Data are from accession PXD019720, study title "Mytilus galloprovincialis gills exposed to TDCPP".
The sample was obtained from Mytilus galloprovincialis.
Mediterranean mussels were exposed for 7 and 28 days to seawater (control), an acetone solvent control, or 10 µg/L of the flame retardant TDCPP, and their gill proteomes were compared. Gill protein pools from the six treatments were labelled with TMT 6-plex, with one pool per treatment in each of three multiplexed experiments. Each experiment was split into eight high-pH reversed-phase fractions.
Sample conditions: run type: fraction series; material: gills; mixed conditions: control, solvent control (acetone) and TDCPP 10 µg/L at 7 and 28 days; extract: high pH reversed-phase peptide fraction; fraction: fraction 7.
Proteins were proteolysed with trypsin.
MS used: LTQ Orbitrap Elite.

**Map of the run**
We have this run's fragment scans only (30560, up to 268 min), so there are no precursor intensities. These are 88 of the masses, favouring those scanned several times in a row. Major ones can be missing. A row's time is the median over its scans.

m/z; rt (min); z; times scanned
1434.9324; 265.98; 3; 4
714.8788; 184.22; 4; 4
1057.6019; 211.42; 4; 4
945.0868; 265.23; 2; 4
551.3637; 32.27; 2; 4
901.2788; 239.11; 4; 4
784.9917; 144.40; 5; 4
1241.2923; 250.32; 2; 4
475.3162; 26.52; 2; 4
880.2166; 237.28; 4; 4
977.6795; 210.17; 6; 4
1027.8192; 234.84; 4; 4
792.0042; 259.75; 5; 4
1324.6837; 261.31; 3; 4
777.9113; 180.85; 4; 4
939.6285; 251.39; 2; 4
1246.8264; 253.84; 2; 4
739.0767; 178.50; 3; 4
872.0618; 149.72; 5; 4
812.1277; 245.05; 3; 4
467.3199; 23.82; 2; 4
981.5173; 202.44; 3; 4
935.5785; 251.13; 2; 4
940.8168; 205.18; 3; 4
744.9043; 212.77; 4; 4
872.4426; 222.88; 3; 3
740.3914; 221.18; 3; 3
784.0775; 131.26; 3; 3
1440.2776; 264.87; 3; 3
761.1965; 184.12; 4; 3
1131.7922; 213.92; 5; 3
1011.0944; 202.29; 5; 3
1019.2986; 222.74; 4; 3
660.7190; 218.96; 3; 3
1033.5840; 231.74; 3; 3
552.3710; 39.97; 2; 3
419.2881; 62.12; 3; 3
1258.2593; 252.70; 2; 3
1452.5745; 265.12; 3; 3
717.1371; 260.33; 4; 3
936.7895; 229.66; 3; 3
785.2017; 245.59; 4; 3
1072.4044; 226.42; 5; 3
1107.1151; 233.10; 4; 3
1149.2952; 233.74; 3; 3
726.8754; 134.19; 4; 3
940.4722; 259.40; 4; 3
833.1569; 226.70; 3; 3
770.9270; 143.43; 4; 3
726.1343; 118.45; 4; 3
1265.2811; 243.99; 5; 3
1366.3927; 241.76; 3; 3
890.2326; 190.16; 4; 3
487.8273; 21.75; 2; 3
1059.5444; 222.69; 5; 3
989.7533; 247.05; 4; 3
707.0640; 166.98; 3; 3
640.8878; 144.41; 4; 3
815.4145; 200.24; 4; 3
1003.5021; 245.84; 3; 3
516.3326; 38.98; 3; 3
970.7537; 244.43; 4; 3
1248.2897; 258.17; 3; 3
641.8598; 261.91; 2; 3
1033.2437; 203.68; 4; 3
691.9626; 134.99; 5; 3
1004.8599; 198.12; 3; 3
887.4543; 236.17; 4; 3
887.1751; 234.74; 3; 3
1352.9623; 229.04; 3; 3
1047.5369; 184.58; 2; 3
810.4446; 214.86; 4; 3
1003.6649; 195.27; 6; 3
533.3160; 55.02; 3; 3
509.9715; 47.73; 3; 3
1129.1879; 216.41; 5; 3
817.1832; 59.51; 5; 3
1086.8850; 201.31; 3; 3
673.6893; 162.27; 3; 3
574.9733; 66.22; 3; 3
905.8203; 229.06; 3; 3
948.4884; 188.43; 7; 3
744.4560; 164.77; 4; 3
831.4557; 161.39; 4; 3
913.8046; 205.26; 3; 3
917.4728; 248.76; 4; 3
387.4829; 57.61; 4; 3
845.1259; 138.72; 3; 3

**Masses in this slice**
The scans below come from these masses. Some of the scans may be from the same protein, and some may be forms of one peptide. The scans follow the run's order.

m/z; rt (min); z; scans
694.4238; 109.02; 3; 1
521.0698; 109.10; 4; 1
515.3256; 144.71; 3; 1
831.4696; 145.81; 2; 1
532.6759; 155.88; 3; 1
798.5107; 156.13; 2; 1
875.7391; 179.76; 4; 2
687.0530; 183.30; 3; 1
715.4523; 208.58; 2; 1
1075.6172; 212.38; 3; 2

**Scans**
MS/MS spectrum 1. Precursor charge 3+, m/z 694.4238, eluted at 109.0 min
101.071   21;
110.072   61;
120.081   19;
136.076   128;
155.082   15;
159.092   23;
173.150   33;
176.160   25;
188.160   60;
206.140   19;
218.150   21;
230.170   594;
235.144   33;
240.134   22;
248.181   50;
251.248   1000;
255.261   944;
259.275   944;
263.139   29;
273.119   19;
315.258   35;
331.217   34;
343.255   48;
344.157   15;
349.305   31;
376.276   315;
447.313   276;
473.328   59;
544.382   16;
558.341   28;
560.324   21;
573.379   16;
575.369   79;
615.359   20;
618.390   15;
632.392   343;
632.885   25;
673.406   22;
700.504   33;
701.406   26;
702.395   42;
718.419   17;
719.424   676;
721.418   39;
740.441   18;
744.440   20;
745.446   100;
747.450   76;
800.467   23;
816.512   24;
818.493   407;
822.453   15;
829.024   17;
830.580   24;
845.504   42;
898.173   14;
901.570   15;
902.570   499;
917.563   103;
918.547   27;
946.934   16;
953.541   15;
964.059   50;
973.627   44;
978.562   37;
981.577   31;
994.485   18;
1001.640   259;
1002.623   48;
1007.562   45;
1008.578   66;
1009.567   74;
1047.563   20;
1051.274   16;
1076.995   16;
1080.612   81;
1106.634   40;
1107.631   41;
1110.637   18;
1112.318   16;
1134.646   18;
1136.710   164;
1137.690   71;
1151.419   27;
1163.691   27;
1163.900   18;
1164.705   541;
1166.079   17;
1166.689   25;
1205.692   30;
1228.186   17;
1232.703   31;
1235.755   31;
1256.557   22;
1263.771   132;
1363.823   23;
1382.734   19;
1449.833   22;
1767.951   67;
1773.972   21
Matches:
1. [TMT6plex]-LK[TMT6plex]SDVYVVSGQAK[TMT6plex] | very strong, 99%
From: Dynein heavy chain, axonemal (MGAL_10B063050, A0A8B6DPS1)
Assigned peaks: Q immonium at 101.071; Y immonium at 136.076; tag ion at 230.170; int. VY-28 at 235.144; int. VY at 263.139; int. SGQ at 273.119; a1 at 315.258; b1 at 343.255; int. SGQA at 344.157; y1 at 376.276; y2 at 447.313; y3-17 at 558.341; int. K[TMT6plex]SD at 560.324; y3 at 575.369; y4 at 632.392; b8-17^2+ at 673.406; y5-17 at 702.395; y5 at 719.424; y6 at 818.493; b4 at 902.570; y7 at 917.563; b5 at 1001.640; a6 at 1136.710; b6 at 1164.705; b7 at 1263.771

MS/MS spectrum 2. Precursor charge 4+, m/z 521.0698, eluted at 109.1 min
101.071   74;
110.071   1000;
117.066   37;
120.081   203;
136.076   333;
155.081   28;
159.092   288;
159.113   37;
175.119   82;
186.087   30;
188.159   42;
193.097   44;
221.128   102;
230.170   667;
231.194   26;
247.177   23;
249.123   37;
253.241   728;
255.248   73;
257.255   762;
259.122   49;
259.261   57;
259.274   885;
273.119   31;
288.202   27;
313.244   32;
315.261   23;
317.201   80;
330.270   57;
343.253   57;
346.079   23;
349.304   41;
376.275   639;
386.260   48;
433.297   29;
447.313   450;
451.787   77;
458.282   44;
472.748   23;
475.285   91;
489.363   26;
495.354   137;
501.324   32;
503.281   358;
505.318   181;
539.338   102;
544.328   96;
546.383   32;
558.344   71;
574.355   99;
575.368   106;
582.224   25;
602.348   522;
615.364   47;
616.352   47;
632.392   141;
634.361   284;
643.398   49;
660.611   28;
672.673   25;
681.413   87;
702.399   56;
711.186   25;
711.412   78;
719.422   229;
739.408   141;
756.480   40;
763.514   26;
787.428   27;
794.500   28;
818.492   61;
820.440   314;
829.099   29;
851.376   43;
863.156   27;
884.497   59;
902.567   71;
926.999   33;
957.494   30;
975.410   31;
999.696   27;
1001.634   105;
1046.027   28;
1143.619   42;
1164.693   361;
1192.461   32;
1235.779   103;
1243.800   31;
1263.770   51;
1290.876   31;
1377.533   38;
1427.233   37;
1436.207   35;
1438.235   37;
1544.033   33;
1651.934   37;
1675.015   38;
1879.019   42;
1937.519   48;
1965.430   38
Same neutral mass as scan 1, in a different charge state and at about the same time. The peaks in common include scan 1's b6, b7, y1, y2, y3, y4, y5 and y6.
Matches:
1. [TMT6plex]-LK[TMT6plex]SDVYVVSGQAK[TMT6plex] | very strong, 99%
From: Dynein heavy chain, axonemal (MGAL_10B063050, A0A8B6DPS1)
Assigned peaks: Q immonium at 101.071; Y immonium at 136.076; tag ion at 230.170; int. SGQ at 273.119; a1 at 315.261; b1 at 343.253; y1 at 376.275; y2 at 447.313; b4^2+ at 451.787; b5^2+ at 501.324; y3-17 at 558.344; y3 at 575.368; y4-17 at 615.364; y4 at 632.392; y5-17 at 702.399; y5 at 719.422; y6 at 818.492; b4 at 902.567; b5 at 1001.634; b6 at 1164.693; a7 at 1235.779; b7 at 1263.770
Probable co-eluting peptide: [TMT6plex]-SWVHWEEK[TMT6plex] [z=3] - b2 at 503.281; y2 at 505.318; b3 at 602.348; y3 at 634.361; b4 at 739.408; y4 at 820.440; y5 at 957.494

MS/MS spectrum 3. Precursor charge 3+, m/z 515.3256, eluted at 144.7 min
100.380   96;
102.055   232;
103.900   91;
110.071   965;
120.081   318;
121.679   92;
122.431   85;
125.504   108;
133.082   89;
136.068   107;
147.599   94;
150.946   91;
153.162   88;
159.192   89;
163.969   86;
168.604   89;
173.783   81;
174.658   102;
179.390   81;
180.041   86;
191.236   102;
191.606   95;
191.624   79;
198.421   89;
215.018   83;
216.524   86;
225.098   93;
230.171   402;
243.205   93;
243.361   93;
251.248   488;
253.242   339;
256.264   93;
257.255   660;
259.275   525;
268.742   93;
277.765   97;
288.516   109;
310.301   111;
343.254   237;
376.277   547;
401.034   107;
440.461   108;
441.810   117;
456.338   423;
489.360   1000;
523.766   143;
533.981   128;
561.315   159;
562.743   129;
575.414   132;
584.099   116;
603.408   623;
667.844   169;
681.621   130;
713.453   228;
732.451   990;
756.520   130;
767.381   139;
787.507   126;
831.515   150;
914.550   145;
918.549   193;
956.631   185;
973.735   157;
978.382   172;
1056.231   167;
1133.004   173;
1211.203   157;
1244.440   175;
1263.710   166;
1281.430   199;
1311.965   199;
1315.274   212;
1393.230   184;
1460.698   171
Matches:
1. [TMT6plex]-LLFEVSHLK[TMT6plex] | very strong, 99%
From: a variant or close relative of Dynein heavy chain, axonemal (MGAL_10B063050, A0A8B6DPS1)
Assigned peaks: E immonium at 102.055; H immonium at 110.071; F immonium at 120.081; tag ion at 230.171; b1 at 343.254; y1 at 376.277; b2 at 456.338; y2 at 489.360; a3 at 575.414; b3 at 603.408; y4 at 713.453; b4 at 732.451; b5 at 831.515; b6 at 918.549

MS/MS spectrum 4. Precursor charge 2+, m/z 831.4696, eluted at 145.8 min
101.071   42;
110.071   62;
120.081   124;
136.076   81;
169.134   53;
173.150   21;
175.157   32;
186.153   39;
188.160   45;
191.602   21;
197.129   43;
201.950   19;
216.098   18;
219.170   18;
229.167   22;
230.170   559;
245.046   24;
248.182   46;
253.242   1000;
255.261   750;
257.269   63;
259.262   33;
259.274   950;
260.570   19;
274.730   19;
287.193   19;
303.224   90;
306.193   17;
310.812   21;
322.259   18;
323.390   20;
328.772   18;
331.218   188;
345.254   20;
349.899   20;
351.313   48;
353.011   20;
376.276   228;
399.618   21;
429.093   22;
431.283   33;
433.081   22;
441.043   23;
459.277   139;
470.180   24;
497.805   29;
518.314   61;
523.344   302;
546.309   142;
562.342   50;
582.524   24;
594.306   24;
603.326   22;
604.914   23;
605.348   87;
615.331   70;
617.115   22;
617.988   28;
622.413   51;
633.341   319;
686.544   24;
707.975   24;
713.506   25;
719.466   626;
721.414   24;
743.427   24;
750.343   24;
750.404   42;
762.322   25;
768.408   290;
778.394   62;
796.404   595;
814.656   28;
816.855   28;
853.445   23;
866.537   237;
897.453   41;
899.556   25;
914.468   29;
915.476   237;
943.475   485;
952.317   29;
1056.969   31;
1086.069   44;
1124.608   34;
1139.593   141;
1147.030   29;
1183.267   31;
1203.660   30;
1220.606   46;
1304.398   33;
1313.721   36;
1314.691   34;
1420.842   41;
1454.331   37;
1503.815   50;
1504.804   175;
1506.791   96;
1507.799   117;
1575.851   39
Matches:
1. [TMT6plex]-TQSSYFPVFK[TMT6plex] | very strong, 99%
From: Dynein heavy chain, axonemal (MGAL_10B063050, A0A8B6DPS1)
Assigned peaks: Q immonium at 101.071; F immonium at 120.081; Y immonium at 136.076; tag ion at 230.170; a1 at 303.224; b1 at 331.218; y1 at 376.276; a2 at 431.283; b2 at 459.277; a3 at 518.314; y2 at 523.344; b3 at 546.309; a4 at 605.348; b4-18 at 615.331; y3 at 622.413; b4 at 633.341; y4 at 719.466; a5 at 768.408; b5-18 at 778.394; b5 at 796.404; y5 at 866.537; a6 at 915.476; b6 at 943.475; b8 at 1139.593; y8 at 1203.660; y9-18 at 1313.721; y9-17 at 1314.691

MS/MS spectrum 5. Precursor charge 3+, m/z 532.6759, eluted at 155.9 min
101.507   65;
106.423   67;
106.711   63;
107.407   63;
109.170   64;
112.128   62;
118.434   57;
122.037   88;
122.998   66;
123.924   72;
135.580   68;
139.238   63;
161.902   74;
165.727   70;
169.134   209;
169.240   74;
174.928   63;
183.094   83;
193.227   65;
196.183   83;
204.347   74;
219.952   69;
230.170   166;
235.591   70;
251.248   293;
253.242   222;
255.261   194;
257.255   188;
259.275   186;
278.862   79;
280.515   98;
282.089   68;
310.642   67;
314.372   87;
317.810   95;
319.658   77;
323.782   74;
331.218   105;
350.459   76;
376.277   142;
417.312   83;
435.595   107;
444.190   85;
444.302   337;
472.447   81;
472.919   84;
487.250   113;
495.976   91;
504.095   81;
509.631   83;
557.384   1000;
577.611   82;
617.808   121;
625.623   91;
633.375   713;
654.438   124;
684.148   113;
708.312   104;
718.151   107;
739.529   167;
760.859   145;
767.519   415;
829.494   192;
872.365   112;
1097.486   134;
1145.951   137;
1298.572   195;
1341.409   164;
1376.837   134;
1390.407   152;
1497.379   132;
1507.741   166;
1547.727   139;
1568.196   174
Matches:
1. [TMT6plex]-TLLPLPVGAEK[TMT6plex] | very strong, 99%
From: Dynein heavy chain, axonemal (MGAL_10B063050, A0A8B6DPS1)
Assigned peaks: tag ion at 230.170; b1 at 331.218; y1 at 376.277; b2 at 444.302; b3 at 557.384; y4 at 633.375; b4 at 654.438; a5 at 739.529; b5 at 767.519; y6 at 829.494

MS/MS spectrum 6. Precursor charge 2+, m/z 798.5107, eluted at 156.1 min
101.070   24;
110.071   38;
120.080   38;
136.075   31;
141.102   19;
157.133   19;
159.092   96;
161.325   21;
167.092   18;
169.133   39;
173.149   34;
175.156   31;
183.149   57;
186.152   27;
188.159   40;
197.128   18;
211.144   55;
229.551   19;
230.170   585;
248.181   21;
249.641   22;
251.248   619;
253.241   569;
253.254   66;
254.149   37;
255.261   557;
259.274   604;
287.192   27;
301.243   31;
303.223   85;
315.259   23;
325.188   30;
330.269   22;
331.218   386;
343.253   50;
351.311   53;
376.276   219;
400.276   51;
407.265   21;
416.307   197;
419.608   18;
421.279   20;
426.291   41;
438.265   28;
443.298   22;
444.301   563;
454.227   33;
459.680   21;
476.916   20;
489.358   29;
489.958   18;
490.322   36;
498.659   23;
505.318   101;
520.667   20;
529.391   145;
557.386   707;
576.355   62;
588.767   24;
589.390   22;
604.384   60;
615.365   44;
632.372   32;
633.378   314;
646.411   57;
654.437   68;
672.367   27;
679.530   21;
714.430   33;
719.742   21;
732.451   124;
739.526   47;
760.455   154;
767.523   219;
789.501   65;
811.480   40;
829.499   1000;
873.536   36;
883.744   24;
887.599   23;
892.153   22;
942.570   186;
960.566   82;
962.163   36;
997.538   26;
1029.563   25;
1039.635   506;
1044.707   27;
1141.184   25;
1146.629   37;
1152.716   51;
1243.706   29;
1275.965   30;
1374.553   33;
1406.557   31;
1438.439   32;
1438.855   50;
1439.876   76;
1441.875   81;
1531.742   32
The same neutral mass as scan 5, in a different charge state and at about the same time. Recurring here: scan 5's b1, b2, b3, b4, b5, y1, y4 and y6.
Matches:
1. [TMT6plex]-TLLPLPVGAEK[TMT6plex] | very strong, 99%
From: Dynein heavy chain, axonemal (MGAL_10B063050, A0A8B6DPS1)
Assigned peaks: int. PV-28 at 169.133; int. LP-28 at 183.149; int. PV at 197.128; int. LP at 211.144; tag ion at 230.170; int. PVG at 254.149; a1 at 303.223; int. PVGA at 325.188; b1 at 331.218; y1 at 376.276; int. PLPV at 407.265; a2 at 416.307; int. LPLP at 421.279; b2-18 at 426.291; b2 at 444.301; int. PVGAE at 454.227; y2 at 505.318; a3 at 529.391; b3 at 557.386; y3 at 576.355; y4-18 at 615.365; y4 at 633.378; b4 at 654.437; y5-18 at 714.430; y5 at 732.451; a5 at 739.526; b5 at 767.523; precursor-18^2+ at 789.501; y6-18 at 811.480; y6 at 829.499; y8 at 1039.635; y9 at 1152.716

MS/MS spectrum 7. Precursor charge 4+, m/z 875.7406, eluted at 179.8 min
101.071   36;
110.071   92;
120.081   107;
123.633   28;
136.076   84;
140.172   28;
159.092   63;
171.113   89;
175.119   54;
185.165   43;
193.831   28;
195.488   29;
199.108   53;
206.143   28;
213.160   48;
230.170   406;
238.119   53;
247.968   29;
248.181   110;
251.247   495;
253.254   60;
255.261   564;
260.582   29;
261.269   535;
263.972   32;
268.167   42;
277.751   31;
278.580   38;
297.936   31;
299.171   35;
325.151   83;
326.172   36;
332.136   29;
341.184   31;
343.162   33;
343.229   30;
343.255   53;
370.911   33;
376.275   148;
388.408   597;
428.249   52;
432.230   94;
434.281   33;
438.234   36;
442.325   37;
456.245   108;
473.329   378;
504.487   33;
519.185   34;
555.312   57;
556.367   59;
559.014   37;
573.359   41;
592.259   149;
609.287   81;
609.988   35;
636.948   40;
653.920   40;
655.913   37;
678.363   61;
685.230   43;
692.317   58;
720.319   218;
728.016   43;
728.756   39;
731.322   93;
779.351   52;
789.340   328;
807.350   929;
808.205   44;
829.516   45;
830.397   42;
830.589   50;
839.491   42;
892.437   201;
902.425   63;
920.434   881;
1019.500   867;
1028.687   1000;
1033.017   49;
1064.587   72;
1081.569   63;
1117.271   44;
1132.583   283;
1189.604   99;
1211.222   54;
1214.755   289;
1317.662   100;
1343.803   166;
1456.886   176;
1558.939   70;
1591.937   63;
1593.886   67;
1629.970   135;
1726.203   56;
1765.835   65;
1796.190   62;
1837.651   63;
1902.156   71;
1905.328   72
Matches:
1. [TMT6plex]-SDC[Carbamidomethyl]QSIVIGQPTGSLVATLEWPTK[TMT6plex]PK[TMT6plex] | very strong, 99%
From: Dynein heavy chain, axonemal (MGAL_10B063050, A0A8B6DPS1)
Assigned peaks: Q immonium at 101.071; W immonium at 159.092; int. IG at 171.113; int. IV-28 at 185.165; int. PT at 199.108; int. IV at 213.160; tag ion at 230.170; int. IGQ at 299.171; int. PTGS at 343.162; y1 at 376.275; int. QSIV at 428.249; b2 at 432.230; int. PTGSL at 456.245; y2 at 473.329; int. PTGSLV at 555.312; int. PTK[TMT6plex] at 556.367; b3 at 592.259; b4 at 720.319; a5 at 779.351; b5-18 at 789.340; b5 at 807.350; y3 at 830.589; a6 at 892.437; b6-18 at 902.425; b6 at 920.434; b7 at 1019.500; y5 at 1028.687; b8 at 1132.583; b9 at 1189.604; y6 at 1214.755; b10 at 1317.662; y7 at 1343.803; y8 at 1456.886

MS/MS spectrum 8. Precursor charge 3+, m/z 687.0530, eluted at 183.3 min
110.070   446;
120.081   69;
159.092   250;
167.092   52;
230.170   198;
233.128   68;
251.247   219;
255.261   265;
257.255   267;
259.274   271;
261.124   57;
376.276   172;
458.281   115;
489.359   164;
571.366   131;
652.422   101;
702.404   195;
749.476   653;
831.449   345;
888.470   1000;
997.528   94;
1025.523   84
Matches:
1. [TMT6plex]-LDLMEGHWVPYLK[TMT6plex] | very strong, 99%
From: a variant or close relative of Dynein heavy chain, axonemal (MGAL_10B063050, A0A8B6DPS1)
Assigned peaks: H immonium at 110.070; W immonium at 159.092; tag ion at 230.170; int. PY-28 at 233.128; int. PY at 261.124; y1 at 376.276; b2 at 458.281; y2 at 489.359; b3 at 571.366; y3 at 652.422; b4 at 702.404; y4 at 749.476; b5 at 831.449; b6 at 888.470; a7 at 997.528; b7 at 1025.523

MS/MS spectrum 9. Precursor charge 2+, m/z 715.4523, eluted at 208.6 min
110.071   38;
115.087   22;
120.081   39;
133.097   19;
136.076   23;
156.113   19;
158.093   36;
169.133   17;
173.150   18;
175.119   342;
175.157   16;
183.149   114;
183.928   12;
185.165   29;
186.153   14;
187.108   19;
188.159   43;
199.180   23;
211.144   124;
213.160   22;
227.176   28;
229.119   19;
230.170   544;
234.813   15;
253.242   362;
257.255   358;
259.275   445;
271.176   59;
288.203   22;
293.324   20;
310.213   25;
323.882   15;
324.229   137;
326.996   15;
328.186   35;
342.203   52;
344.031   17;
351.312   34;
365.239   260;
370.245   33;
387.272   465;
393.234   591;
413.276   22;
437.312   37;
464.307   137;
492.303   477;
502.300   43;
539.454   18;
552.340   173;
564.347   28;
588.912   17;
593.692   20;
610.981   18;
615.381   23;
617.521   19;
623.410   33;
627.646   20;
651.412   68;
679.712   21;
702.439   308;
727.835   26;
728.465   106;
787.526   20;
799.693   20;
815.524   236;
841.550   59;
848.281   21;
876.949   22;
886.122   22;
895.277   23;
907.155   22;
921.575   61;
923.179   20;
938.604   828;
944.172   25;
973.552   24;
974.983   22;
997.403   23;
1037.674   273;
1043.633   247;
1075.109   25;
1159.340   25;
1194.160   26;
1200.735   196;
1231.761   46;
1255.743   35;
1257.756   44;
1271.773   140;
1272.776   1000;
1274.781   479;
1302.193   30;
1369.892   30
Matches:
1. [TMT6plex]-YVPILLDVLR | very strong, 99%
From: a variant or close relative of Dynein heavy chain, axonemal (MGAL_10B063050, A0A8B6DPS1)
Assigned peaks: Y immonium at 136.076; y1-17 at 158.093; y1 at 175.119; int. PI-28 at 183.149; int. VL-28 at 185.165; int. IL-28 at 199.180; int. PI at 211.144; int. VL at 213.160; int. IL at 227.176; int. LD at 229.119; tag ion at 230.170; y2-17 at 271.176; y2 at 288.203; int. VPI at 310.213; int. PIL at 324.229; int. LDV at 328.186; int. LLD at 342.203; a1 at 365.239; y3-17 at 370.245; y3 at 387.272; b1 at 393.234; int. PILL at 437.312; a2 at 464.307; b2 at 492.303; y4 at 502.300; int. PILLD at 552.340; y5 at 615.381; int. PILLDV at 651.412; b4 at 702.439; y6 at 728.465; a5 at 787.526; b5 at 815.524; y7 at 841.550; y8-17 at 921.575; y8 at 938.604; y9 at 1037.674; b7 at 1043.633

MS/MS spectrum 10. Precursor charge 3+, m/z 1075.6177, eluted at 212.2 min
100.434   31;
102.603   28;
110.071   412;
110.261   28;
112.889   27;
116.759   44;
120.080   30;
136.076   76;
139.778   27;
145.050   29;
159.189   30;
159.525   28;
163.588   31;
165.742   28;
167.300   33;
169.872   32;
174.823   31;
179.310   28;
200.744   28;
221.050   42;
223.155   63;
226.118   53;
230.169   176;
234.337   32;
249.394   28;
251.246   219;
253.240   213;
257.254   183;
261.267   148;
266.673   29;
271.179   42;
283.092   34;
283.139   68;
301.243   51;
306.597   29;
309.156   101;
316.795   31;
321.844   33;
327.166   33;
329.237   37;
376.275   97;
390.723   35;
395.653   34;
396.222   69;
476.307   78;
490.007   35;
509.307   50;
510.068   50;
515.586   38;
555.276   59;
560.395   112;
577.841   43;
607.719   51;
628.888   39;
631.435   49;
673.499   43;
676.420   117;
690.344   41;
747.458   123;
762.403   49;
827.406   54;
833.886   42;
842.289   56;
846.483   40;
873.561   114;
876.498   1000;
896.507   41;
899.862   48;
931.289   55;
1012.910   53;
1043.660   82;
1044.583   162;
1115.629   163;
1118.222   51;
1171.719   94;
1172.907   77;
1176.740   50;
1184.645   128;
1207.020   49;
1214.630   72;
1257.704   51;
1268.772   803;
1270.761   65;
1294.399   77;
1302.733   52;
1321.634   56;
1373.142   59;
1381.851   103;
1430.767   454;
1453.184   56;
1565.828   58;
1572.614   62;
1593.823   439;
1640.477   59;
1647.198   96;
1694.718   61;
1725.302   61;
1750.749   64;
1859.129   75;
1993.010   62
Matches:
1. [TMT6plex]-VFISAEPAASVEYHIIPQGILEAAIK[TMT6plex] | very strong, 99%
From: a variant or close relative of Dynein heavy chain, axonemal (MGAL_10B063050, A0A8B6DPS1)
Assigned peaks: H immonium at 110.071; F immonium at 120.080; Y immonium at 136.076; int. PQ at 226.118; tag ion at 230.169; int. PQG at 283.139; a1 at 301.243; int. PAAS at 327.166; b1 at 329.237; y1 at 376.275; int. IPQG at 396.222; b2 at 476.307; int. PQGIL at 509.307; int. PAASVE at 555.276; y3 at 560.395; y4 at 631.435; b4 at 676.420; b5 at 747.458; y6 at 873.561; b6 at 876.498; y8 at 1043.660; b8 at 1044.583; b9 at 1115.629; y9 at 1171.719; b10-18 at 1184.645; y10 at 1268.772; y11 at 1381.851; b12 at 1430.767; a13 at 1565.828; b13 at 1593.823

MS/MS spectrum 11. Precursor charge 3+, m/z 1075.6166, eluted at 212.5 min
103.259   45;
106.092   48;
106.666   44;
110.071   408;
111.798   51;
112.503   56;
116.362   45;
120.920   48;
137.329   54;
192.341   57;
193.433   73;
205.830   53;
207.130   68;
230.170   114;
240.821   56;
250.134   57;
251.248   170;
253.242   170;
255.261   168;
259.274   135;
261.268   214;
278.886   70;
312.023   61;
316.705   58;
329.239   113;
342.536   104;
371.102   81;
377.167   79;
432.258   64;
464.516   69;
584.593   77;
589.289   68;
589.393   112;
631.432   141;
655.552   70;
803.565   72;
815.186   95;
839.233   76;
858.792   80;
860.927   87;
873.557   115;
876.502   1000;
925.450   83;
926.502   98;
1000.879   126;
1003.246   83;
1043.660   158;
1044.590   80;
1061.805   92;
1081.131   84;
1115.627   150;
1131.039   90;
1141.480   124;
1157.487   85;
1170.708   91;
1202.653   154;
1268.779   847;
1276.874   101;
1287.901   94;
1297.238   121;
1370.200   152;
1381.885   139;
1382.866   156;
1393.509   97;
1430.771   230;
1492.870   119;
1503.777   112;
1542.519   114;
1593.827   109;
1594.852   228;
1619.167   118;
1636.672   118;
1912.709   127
The same precursor as scan 10 and at about the same time. The peaks in common include scan 10's b8, b9, b12, b13, y4, y6, y8 and y10.
Matches:
1. [TMT6plex]-VFISAEPAASVEYHIIPQGILEAAIK[TMT6plex] | very strong, 99%
From: a variant or close relative of Dynein heavy chain, axonemal (MGAL_10B063050, A0A8B6DPS1)
Assigned peaks: H immonium at 110.071; tag ion at 230.170; b1 at 329.239; b3 at 589.393; y4 at 631.432; y6 at 873.557; b6 at 876.502; y8 at 1043.660; b8 at 1044.590; b9 at 1115.627; b10 at 1202.653; y10 at 1268.779; b12 at 1430.771; b13 at 1593.827

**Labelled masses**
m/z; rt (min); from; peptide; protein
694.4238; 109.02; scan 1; [TMT6plex]-LK[TMT6plex]SDVYVVSGQAK[TMT6plex]; Dynein heavy chain, axonemal (A0A8B6DPS1)
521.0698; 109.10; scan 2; [TMT6plex]-LK[TMT6plex]SDVYVVSGQAK[TMT6plex]; Dynein heavy chain, axonemal (A0A8B6DPS1)
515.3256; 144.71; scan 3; [TMT6plex]-LLFEVSHLK[TMT6plex]; a variant or close relative of Dynein heavy chain, axonemal (A0A8B6DPS1)
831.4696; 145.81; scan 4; [TMT6plex]-TQSSYFPVFK[TMT6plex]; Dynein heavy chain, axonemal (A0A8B6DPS1)
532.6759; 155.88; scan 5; [TMT6plex]-TLLPLPVGAEK[TMT6plex]; Dynein heavy chain, axonemal (A0A8B6DPS1)
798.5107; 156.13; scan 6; [TMT6plex]-TLLPLPVGAEK[TMT6plex]; Dynein heavy chain, axonemal (A0A8B6DPS1)
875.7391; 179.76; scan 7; [TMT6plex]-SDC[Carbamidomethyl]QSIVIGQPTGSLVATLEWPTK[TMT6plex]PK[TMT6plex]; Dynein heavy chain, axonemal (A0A8B6DPS1)
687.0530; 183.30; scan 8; [TMT6plex]-LDLMEGHWVPYLK[TMT6plex]; a variant or close relative of Dynein heavy chain, axonemal (A0A8B6DPS1)
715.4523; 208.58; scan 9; [TMT6plex]-YVPILLDVLR; a variant or close relative of Dynein heavy chain, axonemal (A0A8B6DPS1)
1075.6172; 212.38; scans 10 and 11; [TMT6plex]-VFISAEPAASVEYHIIPQGILEAAIK[TMT6plex]; a variant or close relative of Dynein heavy chain, axonemal (A0A8B6DPS1)

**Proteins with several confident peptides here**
- Scans 1, 2, 3, 4, 5, 6, 7, 8, 9, 10 and 11: 8 peptides of Dynein heavy chain, axonemal (MGAL_10B063050, A0A8B6DPS1) or of its close relatives.